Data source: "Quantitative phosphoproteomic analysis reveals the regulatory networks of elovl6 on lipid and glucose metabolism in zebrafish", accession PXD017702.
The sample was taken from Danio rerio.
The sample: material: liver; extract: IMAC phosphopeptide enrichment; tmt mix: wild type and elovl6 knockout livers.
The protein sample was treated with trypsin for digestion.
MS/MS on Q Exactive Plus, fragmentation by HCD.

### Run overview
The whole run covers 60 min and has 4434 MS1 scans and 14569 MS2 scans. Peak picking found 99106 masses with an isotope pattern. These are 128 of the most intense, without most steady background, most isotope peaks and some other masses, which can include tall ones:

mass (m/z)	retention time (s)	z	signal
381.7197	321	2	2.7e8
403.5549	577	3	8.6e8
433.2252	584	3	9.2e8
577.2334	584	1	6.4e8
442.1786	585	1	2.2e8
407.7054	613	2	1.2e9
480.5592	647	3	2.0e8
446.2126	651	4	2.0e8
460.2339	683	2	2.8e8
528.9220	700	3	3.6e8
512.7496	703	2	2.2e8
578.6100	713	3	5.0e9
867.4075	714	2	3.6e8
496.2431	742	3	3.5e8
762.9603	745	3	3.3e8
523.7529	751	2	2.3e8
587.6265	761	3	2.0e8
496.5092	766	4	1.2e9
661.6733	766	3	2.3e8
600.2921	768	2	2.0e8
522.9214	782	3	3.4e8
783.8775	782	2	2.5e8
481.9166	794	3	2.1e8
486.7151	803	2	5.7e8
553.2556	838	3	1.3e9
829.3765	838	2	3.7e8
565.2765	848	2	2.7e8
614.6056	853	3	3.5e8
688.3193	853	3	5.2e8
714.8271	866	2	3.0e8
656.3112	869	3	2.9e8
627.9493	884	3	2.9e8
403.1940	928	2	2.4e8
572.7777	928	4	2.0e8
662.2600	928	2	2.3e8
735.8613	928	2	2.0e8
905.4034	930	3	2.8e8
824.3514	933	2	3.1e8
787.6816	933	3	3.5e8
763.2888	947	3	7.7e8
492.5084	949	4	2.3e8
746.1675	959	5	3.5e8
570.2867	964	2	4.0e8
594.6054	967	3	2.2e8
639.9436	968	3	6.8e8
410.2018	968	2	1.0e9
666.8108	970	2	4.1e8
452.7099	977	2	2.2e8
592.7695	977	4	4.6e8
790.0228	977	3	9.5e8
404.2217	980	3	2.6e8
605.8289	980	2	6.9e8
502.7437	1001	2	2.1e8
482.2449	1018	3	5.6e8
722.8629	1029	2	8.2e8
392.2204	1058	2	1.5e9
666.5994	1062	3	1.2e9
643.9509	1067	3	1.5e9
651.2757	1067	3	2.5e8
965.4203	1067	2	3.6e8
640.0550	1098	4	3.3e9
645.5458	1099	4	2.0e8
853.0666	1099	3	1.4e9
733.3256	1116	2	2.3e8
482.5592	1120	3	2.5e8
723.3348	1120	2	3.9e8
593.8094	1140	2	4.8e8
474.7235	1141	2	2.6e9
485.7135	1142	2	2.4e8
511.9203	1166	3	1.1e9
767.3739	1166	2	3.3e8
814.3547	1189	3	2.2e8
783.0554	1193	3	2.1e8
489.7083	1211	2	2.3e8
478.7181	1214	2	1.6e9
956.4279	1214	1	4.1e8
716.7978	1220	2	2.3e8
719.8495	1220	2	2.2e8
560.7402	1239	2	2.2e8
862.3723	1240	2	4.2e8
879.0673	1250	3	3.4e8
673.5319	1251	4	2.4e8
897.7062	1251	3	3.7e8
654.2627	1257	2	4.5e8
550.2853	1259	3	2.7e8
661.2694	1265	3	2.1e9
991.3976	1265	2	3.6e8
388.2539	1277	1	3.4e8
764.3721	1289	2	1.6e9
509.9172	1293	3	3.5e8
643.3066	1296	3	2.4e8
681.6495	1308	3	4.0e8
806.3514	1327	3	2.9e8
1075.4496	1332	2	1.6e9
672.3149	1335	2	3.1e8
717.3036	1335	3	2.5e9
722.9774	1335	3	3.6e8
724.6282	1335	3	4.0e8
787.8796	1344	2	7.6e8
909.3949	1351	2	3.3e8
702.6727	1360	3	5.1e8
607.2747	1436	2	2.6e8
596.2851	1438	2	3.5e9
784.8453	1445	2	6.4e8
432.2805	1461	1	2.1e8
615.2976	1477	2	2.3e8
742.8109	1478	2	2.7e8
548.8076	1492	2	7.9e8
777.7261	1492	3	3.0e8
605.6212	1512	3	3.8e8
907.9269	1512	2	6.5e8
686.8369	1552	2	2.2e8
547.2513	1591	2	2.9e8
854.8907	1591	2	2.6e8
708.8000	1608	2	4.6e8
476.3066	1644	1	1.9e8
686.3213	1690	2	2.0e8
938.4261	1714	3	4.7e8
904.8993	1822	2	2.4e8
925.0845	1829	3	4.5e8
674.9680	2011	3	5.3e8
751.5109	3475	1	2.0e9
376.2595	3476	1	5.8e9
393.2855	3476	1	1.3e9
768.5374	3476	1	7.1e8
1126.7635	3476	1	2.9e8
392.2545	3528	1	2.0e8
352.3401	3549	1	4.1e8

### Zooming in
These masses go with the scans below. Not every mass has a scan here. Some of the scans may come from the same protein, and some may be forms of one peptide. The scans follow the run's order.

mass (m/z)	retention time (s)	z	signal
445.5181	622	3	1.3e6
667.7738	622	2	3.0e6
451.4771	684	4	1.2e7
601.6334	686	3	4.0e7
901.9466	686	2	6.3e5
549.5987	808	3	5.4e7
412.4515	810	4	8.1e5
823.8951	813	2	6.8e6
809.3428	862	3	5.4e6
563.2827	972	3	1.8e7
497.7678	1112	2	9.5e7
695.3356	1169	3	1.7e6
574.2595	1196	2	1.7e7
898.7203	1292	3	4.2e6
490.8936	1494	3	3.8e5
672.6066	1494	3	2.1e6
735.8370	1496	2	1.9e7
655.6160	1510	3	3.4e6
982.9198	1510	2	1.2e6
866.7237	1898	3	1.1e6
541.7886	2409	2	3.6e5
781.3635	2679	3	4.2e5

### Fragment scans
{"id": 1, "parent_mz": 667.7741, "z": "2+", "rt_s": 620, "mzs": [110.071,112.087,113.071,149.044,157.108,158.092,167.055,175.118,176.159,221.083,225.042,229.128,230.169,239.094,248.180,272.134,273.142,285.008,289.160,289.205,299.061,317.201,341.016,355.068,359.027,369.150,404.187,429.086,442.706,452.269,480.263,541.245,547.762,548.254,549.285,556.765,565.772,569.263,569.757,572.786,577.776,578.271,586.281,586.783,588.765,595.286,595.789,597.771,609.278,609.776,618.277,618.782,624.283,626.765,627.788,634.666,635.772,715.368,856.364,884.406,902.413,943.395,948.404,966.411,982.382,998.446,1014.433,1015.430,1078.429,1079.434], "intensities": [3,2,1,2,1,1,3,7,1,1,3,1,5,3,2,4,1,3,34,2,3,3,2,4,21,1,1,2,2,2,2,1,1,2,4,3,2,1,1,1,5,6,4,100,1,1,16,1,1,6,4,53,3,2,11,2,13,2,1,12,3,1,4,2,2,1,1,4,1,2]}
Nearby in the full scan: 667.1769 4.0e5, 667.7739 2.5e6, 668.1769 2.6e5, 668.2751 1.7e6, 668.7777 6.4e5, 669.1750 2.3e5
Peptide matches:
  [TMT6plex]-SYS[Phospho]M[Oxidation]HDNR - 0.99
From: Coiled-coil domain-containing protein 9 isoform X1 (ccdc9, A0AC58HAW8)
Fragment ions:
parent-H3PO4(2+) 618.782
y2 289.160
parent-CH4SO(2+) 635.772
y1 175.118
whole tag 230.169
b6-H3PO4 948.404
b3-H3PO4 549.285
y2-NH3 272.134
b1 317.201
y5-CH4SO 624.283
imm. H 110.071
b2 480.263
a2 452.269
imm. R-NH3 112.087
a1 289.205
b6-CH4SO 982.382
y4 541.245
y3 404.187
y1-H2O 157.108
y1-NH3 158.092

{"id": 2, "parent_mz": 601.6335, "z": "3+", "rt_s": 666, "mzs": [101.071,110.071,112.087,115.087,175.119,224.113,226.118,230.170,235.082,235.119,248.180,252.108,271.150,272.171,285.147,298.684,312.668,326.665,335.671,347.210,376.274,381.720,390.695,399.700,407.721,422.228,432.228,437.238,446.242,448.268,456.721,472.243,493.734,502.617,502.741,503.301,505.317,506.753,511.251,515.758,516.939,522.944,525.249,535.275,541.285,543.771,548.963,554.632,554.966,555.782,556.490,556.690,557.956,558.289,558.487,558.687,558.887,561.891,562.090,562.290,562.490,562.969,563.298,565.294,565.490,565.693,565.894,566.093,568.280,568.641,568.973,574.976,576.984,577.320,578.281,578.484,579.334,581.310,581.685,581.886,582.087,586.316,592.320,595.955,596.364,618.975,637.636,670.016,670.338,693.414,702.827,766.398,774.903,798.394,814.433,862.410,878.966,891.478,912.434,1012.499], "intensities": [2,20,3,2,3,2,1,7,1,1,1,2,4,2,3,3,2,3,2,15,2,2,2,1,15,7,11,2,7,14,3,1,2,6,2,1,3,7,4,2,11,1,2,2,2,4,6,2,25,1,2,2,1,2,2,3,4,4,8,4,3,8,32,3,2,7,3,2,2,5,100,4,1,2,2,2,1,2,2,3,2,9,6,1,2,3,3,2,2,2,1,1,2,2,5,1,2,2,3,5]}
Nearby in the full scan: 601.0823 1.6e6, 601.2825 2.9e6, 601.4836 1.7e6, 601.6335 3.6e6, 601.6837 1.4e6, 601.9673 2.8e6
Peptide matches:
  [TMT6plex]-RGQQDES[Phospho]PPARPR - 0.99
From: Pre-mRNA-splicing factor CWC22 homolog (cwc22, Q08C72)
Fragment ions:
parent-H3PO4(3+) 568.973
y6(2+) 347.210
b5(2+) 407.721
y8-H3PO4(2+) 446.242
b7-H3PO4(2+) 506.753
whole tag 230.170
b7-H3PO4 1012.499
b5 814.433
y5(2+) 298.684
y1 175.119
imm. R-NH3 112.087
y8-H3PO4 891.478
y5 596.364
y6 693.414
y2 272.171
imm. Q 101.071
y7-H3PO4(2+) 381.720
y5-NH3 579.334
parent-NH3(3+) 595.955
b6(2+) 472.243

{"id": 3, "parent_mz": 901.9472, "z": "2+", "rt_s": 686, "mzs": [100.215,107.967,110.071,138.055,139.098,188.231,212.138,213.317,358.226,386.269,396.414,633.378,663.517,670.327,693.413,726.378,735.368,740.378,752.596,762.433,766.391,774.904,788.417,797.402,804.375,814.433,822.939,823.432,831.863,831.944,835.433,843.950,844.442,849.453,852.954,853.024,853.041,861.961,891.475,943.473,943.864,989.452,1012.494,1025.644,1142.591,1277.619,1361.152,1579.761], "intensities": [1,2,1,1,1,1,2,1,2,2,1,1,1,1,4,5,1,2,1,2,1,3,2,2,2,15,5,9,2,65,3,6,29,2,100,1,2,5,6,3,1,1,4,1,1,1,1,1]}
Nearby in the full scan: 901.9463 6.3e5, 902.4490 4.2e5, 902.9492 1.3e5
Peptide matches:
  [TMT6plex]-RGQQDES[Phospho]PPARPR - 0.90
From: Pre-mRNA-splicing factor CWC22 homolog (cwc22, Q08C72)
Fragment ions:
parent-H3PO4(2+) 852.954
b5 814.433
y8-H3PO4 891.475
y6 693.413
b7-H3PO4 1012.494
b6 943.473
b1 386.269
y7-H3PO4 762.433
b5-NH3 797.402
y8 989.452

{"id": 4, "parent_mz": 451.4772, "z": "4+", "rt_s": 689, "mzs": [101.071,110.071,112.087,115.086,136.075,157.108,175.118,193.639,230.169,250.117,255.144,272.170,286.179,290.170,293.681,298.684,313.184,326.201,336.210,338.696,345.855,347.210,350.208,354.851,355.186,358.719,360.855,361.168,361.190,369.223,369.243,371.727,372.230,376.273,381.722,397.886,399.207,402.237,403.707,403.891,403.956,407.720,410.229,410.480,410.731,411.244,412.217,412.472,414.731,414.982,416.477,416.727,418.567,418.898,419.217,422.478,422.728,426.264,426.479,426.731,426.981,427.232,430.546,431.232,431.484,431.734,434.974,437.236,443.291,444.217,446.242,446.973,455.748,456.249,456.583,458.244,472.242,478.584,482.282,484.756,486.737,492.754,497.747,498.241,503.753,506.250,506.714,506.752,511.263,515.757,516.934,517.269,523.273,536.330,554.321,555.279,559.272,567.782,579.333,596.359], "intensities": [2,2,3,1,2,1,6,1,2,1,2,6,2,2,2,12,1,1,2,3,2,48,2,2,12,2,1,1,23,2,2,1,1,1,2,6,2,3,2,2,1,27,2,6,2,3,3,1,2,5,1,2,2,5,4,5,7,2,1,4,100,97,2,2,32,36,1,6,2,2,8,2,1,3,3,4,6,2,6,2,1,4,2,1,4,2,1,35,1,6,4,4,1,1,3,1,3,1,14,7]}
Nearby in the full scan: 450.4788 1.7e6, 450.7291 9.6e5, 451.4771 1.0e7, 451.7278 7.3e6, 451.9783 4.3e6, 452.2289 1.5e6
The same neutral mass as scan 2, in a different charge state and at about the same time. Shared peaks include scan 2's b5(2+), b6(2+), y1, y2, y5, y5(2+) and y6(2+).
Peptide matches:
  [TMT6plex]-RGQQDES[Phospho]PPARPR - 0.99
From: Pre-mRNA-splicing factor CWC22 homolog (cwc22, Q08C72)
Fragment ions:
parent-H3PO4(4+) 426.981
parent-H3PO4(4+) M+1 427.232
y6(2+) 347.210
b7-H3PO4(2+) 506.752
b5(2+) 407.720
y5-NH3 579.333
y5(2+) 298.684
y8-H3PO4(2+) 446.242
y5 596.359
y4-NH3 482.282
b6(2+) 472.242
y1 175.118
y2 272.170
y9-H3PO4(2+) 503.753
b3-NH3 554.321
imm. R-NH3 112.087
y6-NH3(2+) 338.696
y3-NH3 411.244
whole tag 230.169
y5-NH3(2+) 290.170
parent-H2O(4+) 446.973
y2-NH3 255.144
b2-NH3 426.264
b5-NH3(2+) 399.207
b2 443.291
b4(2+) 350.208
y7-H3PO4(2+) 381.722
b3(2+) 286.179
imm. Q 101.071
y1-H2O 157.108
b8-H3PO4(2+) 555.279
b1(2+) 193.639
y10-H3PO4(2+) 567.782

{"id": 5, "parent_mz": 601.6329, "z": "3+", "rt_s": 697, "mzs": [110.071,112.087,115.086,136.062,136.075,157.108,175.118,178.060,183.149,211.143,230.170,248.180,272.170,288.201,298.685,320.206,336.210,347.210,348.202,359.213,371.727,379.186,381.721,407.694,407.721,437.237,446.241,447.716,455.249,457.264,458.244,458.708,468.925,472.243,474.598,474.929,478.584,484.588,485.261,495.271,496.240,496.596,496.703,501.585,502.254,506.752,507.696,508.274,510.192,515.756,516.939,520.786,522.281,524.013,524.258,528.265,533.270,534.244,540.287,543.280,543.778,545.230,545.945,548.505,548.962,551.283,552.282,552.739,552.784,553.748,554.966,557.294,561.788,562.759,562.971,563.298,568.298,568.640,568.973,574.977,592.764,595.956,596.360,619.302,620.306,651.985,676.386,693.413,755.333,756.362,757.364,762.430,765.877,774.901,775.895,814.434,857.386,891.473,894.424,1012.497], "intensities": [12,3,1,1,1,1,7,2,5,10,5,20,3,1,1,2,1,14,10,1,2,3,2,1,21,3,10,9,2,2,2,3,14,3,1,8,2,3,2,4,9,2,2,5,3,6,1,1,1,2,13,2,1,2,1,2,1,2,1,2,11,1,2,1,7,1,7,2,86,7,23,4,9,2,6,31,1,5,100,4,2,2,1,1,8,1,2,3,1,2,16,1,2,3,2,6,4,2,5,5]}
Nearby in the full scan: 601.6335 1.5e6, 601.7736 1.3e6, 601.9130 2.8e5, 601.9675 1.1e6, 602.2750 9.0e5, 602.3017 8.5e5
The same precursor as scan 2. Shared peaks include scan 2's b5(2+), b6(2+), y1, y2, y5, y5(2+), y6 and y6(2+).
Peptide matches:
  [TMT6plex]-RGQQDES[Phospho]PPARPR - 0.99
From: Pre-mRNA-splicing factor CWC22 homolog (cwc22, Q08C72)
Fragment ions:
parent-H3PO4(3+) 568.973
b5(2+) 407.721
y6(2+) 347.210
y8-H3PO4(2+) 446.241
y1 175.118
b7-H3PO4(2+) 506.752
b5 814.434
b7-H3PO4 1012.497
whole tag 230.170
b6(2+) 472.243
imm. R-NH3 112.087
y6 693.413
y2 272.170
y8-H3PO4 891.473
y7-H3PO4(2+) 381.721
parent-NH3(3+) 595.956
y6-NH3 676.386
y9(2+) 552.739
y5 596.360
y1-H2O 157.108
y7-H3PO4 762.430
y5(2+) 298.685

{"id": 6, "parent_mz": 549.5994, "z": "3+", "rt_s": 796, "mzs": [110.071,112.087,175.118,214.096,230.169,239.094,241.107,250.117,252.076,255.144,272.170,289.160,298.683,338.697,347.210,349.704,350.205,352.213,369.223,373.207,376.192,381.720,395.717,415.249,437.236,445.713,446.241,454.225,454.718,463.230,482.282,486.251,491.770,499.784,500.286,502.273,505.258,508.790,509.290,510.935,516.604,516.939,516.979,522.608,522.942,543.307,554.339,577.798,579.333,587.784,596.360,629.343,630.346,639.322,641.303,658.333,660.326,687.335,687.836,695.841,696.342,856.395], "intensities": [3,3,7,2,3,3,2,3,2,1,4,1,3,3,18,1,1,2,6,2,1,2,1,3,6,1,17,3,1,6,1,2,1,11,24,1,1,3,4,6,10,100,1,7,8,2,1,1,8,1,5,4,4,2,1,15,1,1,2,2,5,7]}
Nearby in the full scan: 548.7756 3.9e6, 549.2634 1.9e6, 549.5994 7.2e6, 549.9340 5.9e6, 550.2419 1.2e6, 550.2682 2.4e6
Compared with scan 5, this peptide measures about 156.10 Da lighter. The peaks in common include that scan's y1, y2, y5, y5(2+) and y6(2+). Shifted by that mass: that scan's b5 to 658.333 (b4 here).
Peptide matches:
  [TMT6plex]-GQQDES[Phospho]PPARPR - 0.99
From: Pre-mRNA-splicing factor CWC22 homolog (cwc22, Q08C72)
Fragment ions:
parent-H3PO4(3+) 516.939
y6(2+) 347.210
y8-H3PO4(2+) 446.241
b4 658.333
y5-NH3 579.333
y1 175.118
b6-H3PO4 856.395
y5 596.360
y2 272.170
y5(2+) 298.683
whole tag 230.169
b2 415.249
y6-NH3(2+) 338.697
imm. R-NH3 112.087
b3 543.307
y7-H3PO4(2+) 381.720
b10-H3PO4(2+) 639.322
b4-NH3 641.303
y2-NH3 255.144
y4-NH3 482.282

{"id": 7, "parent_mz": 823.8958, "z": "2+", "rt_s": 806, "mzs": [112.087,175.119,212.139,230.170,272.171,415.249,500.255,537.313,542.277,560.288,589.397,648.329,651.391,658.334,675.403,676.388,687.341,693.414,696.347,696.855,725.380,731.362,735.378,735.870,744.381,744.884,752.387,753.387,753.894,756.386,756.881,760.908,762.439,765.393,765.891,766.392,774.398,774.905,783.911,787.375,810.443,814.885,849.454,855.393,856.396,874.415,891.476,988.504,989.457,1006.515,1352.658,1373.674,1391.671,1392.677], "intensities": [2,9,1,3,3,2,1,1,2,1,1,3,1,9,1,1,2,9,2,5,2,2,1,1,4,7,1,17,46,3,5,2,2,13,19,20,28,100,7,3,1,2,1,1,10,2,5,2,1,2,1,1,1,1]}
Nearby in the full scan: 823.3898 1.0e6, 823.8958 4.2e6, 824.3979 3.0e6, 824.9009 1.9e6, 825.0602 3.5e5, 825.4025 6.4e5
Same neutral mass as scan 6, at another charge and at about the same time. Recurring here: scan 6's b2, b4, y1 and y2.
Peptide matches:
  [TMT6plex]-GQQDES[Phospho]PPARPR - 0.99
From: Pre-mRNA-splicing factor CWC22 homolog (cwc22, Q08C72)
Fragment ions:
parent-H3PO4(2+) 774.905
b6-H3PO4 856.396
b4 658.334
y1 175.119
y6 693.414
y8-H3PO4 891.476
b5 787.375
whole tag 230.170
y2 272.171
parent-H2O(2+) 814.885
imm. R-NH3 112.087
y7-H3PO4 762.439
b2 415.249
y6-NH3 676.388
y8 989.457

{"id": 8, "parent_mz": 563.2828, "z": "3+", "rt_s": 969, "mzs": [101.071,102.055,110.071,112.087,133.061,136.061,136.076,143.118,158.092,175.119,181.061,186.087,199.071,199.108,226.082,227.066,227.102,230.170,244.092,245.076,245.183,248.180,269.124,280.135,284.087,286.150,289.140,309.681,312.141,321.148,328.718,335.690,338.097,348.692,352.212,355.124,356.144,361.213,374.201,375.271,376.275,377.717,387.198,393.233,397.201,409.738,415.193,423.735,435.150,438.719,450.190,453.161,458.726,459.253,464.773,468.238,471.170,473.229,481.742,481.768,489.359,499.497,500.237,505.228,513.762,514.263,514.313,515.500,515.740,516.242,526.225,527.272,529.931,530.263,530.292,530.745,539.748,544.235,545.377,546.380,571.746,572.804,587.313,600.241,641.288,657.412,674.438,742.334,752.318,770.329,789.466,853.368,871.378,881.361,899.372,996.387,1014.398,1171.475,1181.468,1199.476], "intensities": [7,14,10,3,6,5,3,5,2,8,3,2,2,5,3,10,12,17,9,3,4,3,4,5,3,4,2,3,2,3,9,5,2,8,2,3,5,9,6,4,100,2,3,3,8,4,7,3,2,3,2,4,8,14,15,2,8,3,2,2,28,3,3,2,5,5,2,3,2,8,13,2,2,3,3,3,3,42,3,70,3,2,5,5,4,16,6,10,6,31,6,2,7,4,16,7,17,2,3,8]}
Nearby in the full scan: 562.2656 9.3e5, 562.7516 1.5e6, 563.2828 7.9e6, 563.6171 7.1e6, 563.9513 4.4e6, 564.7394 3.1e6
Peptide matches:
  EREEPEEDQGLK[TMT6plex] - 0.99
From: Apoptotic chromatin condensation inducer 1b (acin1b, F1Q511)
Fragment ions:
y1 376.275
y3 546.380
b4 544.235
b6 770.329
y2 489.359
whole tag 230.170
b8 1014.398
y4-NH3 657.412
b7 899.372
a1 102.055
b4-H2O 526.225
internal EP 227.102
a6 742.334
internal ED-H2O 227.066
internal DQ 244.092
a4 516.242
internal PEED 471.170
b10 1199.476
a7 871.378
imm. Q 101.071
b3 415.193
b8-H2O 996.387
y4 674.438
b6-H2O 752.318
y5 789.466
b10(2+) 600.241
internal EEP 356.144
internal EP-CO 199.108
b2-NH3 269.124
b2 286.150
b5 641.288
b7-H2O 881.361
y2(2+) 245.183
b10-H2O 1181.468
a3 387.198
imm. R-NH3 112.087
b5(2+) 321.148
internal ED 245.076
b7(2+) 450.190
internal QG 186.087
y8(2+) 572.804
internal QG-CO 158.092
b5-H2O(2+) 312.141

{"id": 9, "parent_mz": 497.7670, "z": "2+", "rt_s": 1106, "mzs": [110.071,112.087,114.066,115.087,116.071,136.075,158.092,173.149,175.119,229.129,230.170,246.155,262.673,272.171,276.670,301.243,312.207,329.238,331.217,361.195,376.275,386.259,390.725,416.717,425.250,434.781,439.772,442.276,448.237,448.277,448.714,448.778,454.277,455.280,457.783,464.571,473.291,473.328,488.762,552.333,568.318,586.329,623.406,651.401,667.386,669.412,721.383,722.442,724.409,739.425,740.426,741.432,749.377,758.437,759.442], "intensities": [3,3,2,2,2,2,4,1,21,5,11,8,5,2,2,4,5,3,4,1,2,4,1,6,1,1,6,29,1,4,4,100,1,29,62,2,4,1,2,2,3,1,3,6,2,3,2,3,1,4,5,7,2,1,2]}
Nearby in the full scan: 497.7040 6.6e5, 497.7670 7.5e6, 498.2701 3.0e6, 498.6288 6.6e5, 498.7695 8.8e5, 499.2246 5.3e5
Peptide matches:
  [TMT6plex]-VGS[Phospho]PVAR - 0.95
From: Pre-mRNA-splicing factor CWC22 homolog (cwc22, Q08C72)
Fragment ions:
parent-H3PO4(2+) 448.778
y4 442.276
b3-H3PO4 455.280
y1 175.119
whole tag 230.170
y2 246.155
b5-H3PO4 651.401
y2-NH3 229.129
y1-NH3 158.092
b2 386.259
a1 301.243
imm. R-NH3 112.087
y6-H3PO4 568.318
b1 329.238
b6-H3PO4 722.442
b5 749.377
a5 721.383
b4-H3PO4 552.333
parent-H2O(2+) 488.762
y4-NH3 425.250

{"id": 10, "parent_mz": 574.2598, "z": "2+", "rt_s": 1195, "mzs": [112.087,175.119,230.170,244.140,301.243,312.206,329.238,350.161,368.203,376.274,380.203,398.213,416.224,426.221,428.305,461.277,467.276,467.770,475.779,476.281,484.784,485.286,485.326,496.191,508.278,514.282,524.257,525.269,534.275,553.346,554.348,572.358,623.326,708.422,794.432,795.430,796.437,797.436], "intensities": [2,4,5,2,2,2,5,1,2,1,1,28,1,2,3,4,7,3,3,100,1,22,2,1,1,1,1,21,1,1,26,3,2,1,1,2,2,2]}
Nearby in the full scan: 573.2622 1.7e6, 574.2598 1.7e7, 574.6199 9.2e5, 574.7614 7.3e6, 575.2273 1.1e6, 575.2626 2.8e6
Peptide matches:
  [TMT6plex]-VVGS[Phospho]PGS[Phospho]R - 0.99
From: Pre-mRNA-splicing factor CWC22 homolog (cwc22, Q08C72)
Fragment ions:
y4-H3PO4 398.213
b4-H3PO4 554.348
parent-H3PO4(2+) 525.269
whole tag 230.170
b1 329.238
y1 175.119
b2 428.305
a1 301.243
y2-H3PO4 244.140
imm. R-NH3 112.087
b3 485.326
b6-H3PO4 708.422
y4 496.191

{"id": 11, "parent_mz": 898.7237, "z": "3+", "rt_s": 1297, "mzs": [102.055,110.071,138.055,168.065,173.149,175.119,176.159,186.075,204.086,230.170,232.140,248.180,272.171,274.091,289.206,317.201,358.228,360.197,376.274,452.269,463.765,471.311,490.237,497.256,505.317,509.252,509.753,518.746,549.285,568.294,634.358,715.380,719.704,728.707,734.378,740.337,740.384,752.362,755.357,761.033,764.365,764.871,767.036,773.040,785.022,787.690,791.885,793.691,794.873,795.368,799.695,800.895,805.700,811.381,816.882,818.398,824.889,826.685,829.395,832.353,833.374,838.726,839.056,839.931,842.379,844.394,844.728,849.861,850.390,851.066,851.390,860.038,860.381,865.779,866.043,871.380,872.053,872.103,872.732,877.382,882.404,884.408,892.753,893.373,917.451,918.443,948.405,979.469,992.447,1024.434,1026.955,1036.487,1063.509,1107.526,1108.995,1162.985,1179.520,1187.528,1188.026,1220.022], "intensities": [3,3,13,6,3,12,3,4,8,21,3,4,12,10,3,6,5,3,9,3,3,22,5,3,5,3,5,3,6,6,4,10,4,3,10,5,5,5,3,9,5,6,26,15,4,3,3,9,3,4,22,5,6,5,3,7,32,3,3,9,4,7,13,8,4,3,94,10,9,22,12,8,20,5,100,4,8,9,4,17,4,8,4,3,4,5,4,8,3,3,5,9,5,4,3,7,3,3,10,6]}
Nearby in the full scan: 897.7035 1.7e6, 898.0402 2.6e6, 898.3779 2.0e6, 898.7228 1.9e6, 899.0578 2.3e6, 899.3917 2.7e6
Peptide matches:
  [TMT6plex]-SYS[Phospho]M[Oxidation]HDNRWEGENEEEK[TMT6plex] - 0.85
From: Coiled-coil domain-containing protein 9 isoform X1 (ccdc9, A0AC58HAW8)
Fragment ions:
y11(2+) 824.889
whole tag 230.170
parent-CH4SO(3+) 877.382
y1 376.274
b1 317.201
b3-H3PO4 549.285
y7 1063.509
y2 505.317
b6-H3PO4 948.405
b5-H3PO4 833.374
y12(2+) 882.404
y3 634.358
imm. H 110.071
imm. E 102.055
a1 289.206
a2 452.269

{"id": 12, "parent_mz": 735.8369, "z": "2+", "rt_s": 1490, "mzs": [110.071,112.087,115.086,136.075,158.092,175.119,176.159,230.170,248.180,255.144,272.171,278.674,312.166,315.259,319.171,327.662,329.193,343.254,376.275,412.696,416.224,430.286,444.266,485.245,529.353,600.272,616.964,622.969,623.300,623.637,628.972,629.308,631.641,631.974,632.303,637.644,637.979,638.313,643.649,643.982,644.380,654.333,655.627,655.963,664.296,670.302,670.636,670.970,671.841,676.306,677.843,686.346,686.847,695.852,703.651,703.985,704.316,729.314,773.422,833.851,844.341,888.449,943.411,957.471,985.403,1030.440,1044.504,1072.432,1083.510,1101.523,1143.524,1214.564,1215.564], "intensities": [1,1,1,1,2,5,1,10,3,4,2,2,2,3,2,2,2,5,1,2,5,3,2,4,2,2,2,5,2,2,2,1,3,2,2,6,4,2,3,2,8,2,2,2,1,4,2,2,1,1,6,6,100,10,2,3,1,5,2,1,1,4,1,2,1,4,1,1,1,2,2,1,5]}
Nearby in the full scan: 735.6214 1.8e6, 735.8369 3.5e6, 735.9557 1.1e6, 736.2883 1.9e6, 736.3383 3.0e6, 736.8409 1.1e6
Peptide matches:
  [TMT6plex]-LSVDEDS[Phospho]SGPR - 0.98
From: Apoptotic chromatin condensation inducer 1b (acin1b, F1Q511)
Fragment ions:
parent-H3PO4(2+) 686.847
whole tag 230.170
b4 644.380
y4 416.224
y7-H3PO4 729.314
y1 175.119
b1 343.254
b6 888.449
y10-H3PO4 1030.440
y5-H3PO4 485.245
y2-NH3 255.144
a1 315.259
b2 430.286
y2 272.171
b9-H3PO4 1101.523
y3 329.193
y3-NH3 312.166
b7-H3PO4 957.471
b5 773.422
y6-H3PO4 600.272
b3 529.353
y1-NH3 158.092
y8-H3PO4 844.341
imm. R-NH3 112.087
b8-H3PO4 1044.504
y9-H3PO4 943.411

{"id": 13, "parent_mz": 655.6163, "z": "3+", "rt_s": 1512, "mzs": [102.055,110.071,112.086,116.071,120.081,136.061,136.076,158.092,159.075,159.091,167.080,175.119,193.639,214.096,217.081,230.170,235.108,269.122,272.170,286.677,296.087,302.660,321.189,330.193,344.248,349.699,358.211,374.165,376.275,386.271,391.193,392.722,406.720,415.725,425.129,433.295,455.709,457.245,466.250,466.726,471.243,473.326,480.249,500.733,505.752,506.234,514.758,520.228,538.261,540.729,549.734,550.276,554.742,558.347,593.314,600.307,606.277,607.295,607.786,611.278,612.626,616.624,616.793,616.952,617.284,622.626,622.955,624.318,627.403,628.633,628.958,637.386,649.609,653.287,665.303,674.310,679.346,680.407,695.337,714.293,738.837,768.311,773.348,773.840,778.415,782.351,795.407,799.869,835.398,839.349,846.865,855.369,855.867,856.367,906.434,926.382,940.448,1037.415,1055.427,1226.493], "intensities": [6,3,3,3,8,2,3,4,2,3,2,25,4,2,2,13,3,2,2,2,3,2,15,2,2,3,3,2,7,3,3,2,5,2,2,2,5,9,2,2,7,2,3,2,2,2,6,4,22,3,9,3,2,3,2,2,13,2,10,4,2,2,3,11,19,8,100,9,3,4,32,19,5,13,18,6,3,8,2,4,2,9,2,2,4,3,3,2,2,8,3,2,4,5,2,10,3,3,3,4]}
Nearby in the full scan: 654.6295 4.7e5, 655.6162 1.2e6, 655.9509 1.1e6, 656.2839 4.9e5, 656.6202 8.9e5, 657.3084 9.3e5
Peptide matches:
  [TMT6plex]-RWS[Phospho]GNESADDFSER - 0.99
From: Leucine-rich repeat and calponin homology domain-containing protein 4 isoform X1 (lrch4, A0A2R8QBK4)
Fragment ions:
parent-H3PO4(3+) 622.955
y1 175.119
y4 538.261
b10-H3PO4(2+) 665.303
b3-H3PO4(2+) 321.189
whole tag 230.170
y5 653.287
y8 926.382
b9-H3PO4(2+) 607.786
y6 768.311
y7 839.349
imm. F 120.081
b6-H3PO4(2+) 471.243
imm. E 102.055
b7-H3PO4(2+) 514.758
parent-H2O(3+) 649.609
b5(2+) 455.709
b5-H3PO4(2+) 406.720
y11 1226.493
b1(2+) 193.639
y1-NH3 158.092
b10(2+) 714.293
b6(2+) 520.228
b4-H3PO4(2+) 349.699
imm. W 159.091
internal FS 235.108
b13-H3PO4(2+) 846.865
b1 386.271
b8-H3PO4(2+) 550.276
b12-H3PO4(2+) 782.351
y3 391.193
imm. R-NH3 112.086
y9 1055.427
y9-H2O 1037.415
b7-H2O(2+) 554.742
b11-H3PO4(2+) 738.837
b2(2+) 286.677
y3-NH3 374.165
internal ES 217.081
internal SA 159.075

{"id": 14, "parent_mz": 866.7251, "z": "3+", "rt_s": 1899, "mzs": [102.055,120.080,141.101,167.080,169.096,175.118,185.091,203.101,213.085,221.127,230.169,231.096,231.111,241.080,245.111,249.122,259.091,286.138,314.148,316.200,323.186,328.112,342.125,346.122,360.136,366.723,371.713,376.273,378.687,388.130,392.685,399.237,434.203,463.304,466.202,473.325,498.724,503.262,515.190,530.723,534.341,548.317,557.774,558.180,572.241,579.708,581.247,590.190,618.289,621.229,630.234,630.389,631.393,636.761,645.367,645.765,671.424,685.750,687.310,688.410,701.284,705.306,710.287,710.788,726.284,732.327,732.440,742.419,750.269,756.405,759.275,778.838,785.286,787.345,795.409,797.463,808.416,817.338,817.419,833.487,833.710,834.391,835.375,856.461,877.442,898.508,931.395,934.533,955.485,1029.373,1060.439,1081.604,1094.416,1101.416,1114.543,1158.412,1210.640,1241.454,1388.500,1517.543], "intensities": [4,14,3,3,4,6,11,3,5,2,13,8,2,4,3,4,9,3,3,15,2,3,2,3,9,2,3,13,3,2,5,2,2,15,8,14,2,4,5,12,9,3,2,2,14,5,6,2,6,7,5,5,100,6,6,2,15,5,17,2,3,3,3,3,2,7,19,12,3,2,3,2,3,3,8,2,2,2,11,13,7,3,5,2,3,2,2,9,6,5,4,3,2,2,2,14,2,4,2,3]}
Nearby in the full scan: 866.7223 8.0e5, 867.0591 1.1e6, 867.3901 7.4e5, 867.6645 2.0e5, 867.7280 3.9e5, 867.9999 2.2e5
Peptide matches:
  [TMT6plex]-GSEDS[Phospho]PM[Oxidation]ETEEFTTTPASK[TMT6plex] - 0.99
From: Apoptotic chromatin condensation inducer 1b (acin1b, F1Q511)
Fragment ions:
y4 631.393
y5 732.440
b5-H3PO4 687.310
y2 463.304
y4(2+) 316.200
b8 1158.412
imm. F 120.080
whole tag 230.169
y1 376.273
y6 833.487
internal TT-H2O 185.091
y7 934.533
internal EE 259.091
internal ETE 360.136
y3 534.341
internal ET 231.096
b4 618.289
internal ET-H2O 213.085
b7 1029.373
imm. E 102.055
internal EE-H2O 241.080
internal PA 169.096
internal FT 249.122
b9-H2O 1241.454
b3 503.262
b8-H3PO4 1060.439
y8 1081.604
internal TT 203.101
b11 1517.543
internal PA-CO 141.101
b5 785.286
internal ETE-H2O 342.125
b10 1388.500
y5(2+) 366.723
b7-H3PO4 931.395
internal FT-H2O 231.111
y9 1210.640
internal FT-CO 221.127
b8-CH4SO 1094.416

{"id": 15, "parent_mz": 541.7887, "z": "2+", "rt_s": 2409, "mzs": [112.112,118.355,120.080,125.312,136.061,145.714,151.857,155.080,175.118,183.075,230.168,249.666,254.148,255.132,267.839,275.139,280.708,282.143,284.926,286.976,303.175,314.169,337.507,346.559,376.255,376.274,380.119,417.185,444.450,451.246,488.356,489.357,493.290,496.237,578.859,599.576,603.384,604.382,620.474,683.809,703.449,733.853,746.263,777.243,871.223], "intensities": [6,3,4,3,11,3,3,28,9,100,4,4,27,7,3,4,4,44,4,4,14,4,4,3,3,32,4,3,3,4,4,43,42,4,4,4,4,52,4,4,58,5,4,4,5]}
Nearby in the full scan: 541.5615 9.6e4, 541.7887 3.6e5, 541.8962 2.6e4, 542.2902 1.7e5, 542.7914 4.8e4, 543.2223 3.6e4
Peptide matches:
  [Acetyl]-S[Phospho]AVVDLK[TMT6plex] - 0.90
From: Coiled-coil domain-containing protein 9 isoform X1 (ccdc9, A0AC58HAW8)
Fragment ions:
b2-H3PO4 183.075
y4 703.449
y3 604.382
b3-H3PO4 282.143
y2 489.357
y1 376.274
whole tag 230.168
b5-H3PO4 496.237
b3 380.119
internal VVD 314.169

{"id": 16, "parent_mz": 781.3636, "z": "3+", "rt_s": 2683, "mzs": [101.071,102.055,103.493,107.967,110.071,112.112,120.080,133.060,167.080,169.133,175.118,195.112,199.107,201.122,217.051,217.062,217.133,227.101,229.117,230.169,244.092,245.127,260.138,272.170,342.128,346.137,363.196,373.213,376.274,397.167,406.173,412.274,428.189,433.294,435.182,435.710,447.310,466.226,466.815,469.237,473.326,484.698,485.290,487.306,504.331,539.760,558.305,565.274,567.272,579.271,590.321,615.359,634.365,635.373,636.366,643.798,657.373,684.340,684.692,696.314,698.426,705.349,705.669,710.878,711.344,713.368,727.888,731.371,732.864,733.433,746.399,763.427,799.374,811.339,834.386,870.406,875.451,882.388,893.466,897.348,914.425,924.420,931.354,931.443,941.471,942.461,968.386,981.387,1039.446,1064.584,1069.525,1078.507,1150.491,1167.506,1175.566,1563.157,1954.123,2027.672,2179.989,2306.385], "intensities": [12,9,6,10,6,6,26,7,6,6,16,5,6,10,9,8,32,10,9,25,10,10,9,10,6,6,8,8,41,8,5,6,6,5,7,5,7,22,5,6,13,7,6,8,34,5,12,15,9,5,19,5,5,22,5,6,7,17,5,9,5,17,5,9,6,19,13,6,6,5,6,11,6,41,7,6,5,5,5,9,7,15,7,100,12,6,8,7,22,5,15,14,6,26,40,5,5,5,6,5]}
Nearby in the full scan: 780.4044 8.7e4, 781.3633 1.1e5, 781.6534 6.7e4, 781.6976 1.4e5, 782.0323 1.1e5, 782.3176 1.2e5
Peptide matches:
  [TMT6plex]-S[Phospho]LGEDLDQPFPEDNLSTR - 0.99
From: Ankyrin repeat domain-containing protein SOWAHB (sowahb, A0AC58ICA0)
Fragment ions:
y8 931.443
b5 811.339
y10 1175.566
internal PF-CO 217.133
b8 1167.506
imm. F 120.080
whole tag 230.169
y8(2+) 466.226
b7 1039.446
y5 590.321
b5-H3PO4 713.368
y6 705.349
y1 175.118
b6 924.420
b8-H3PO4 1069.525
y9 1078.507
b7-H3PO4 941.471
imm. Q 101.071
internal LS 201.122
internal PE 227.101
internal PF 245.127
internal DQ 244.092
b4 696.314
b3 567.272
internal DL 229.117
imm. E 102.055
b1 397.167
y3 363.196
y8-NH3 914.425
y7 834.386
internal PE-CO 199.107
internal PED 342.128
b2-H3PO4 412.274
b8-NH3 1150.491
y11-NH3(2+) 643.798
y9(2+) 539.760

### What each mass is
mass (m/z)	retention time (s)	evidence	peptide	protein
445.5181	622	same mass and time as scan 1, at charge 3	[TMT6plex]-SYS[Phospho]M[Oxidation]HDNR	ccdc9
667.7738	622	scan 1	[TMT6plex]-SYS[Phospho]M[Oxidation]HDNR	ccdc9
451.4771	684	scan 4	[TMT6plex]-RGQQDES[Phospho]PPARPR	cwc22
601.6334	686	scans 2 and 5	[TMT6plex]-RGQQDES[Phospho]PPARPR	cwc22
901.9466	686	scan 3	[TMT6plex]-RGQQDES[Phospho]PPARPR	cwc22
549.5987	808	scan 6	[TMT6plex]-GQQDES[Phospho]PPARPR	cwc22
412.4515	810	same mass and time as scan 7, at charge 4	[TMT6plex]-GQQDES[Phospho]PPARPR	cwc22
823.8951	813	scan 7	[TMT6plex]-GQQDES[Phospho]PPARPR	cwc22
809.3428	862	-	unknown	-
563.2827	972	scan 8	EREEPEEDQGLK[TMT6plex]	acin1b
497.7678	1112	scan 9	[TMT6plex]-VGS[Phospho]PVAR	cwc22
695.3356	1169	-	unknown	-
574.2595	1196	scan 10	[TMT6plex]-VVGS[Phospho]PGS[Phospho]R	cwc22
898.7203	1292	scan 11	[TMT6plex]-SYS[Phospho]M[Oxidation]HDNRWEGENEEEK[TMT6plex]	ccdc9
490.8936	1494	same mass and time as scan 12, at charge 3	[TMT6plex]-LSVDEDS[Phospho]SGPR	acin1b
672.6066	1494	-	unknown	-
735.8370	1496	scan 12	[TMT6plex]-LSVDEDS[Phospho]SGPR	acin1b
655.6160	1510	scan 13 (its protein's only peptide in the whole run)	[TMT6plex]-RWS[Phospho]GNESADDFSER	lrch4 (rests on one peptide)
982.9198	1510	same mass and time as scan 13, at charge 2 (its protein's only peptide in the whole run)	[TMT6plex]-RWS[Phospho]GNESADDFSER	lrch4 (rests on one peptide)
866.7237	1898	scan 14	[TMT6plex]-GSEDS[Phospho]PM[Oxidation]ETEEFTTTPASK[TMT6plex]	acin1b
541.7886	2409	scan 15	[Acetyl]-S[Phospho]AVVDLK[TMT6plex]	ccdc9
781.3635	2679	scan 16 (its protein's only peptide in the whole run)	[TMT6plex]-S[Phospho]LGEDLDQPFPEDNLSTR	sowahb (rests on one peptide)

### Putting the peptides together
- Scans 1, 11 and 15: 3 peptides of Coiled-coil domain-containing protein 9 isoform X1 (ccdc9, A0AC58HAW8). These scans cover residues 2-8 and 410-426 of its 685 residues.
- Scans 2, 3, 4, 5, 6, 7, 9 and 10: 4 peptides of Pre-mRNA-splicing factor CWC22 homolog (cwc22, Q08C72). These scans cover residues 53-60, 66-72 and 868-880 of its 985 residues.
- Scans 8, 12 and 14: 3 peptides of Apoptotic chromatin condensation inducer 1b (acin1b, F1Q511). These scans cover residues 528-546 and 782-804 of its 1259 residues.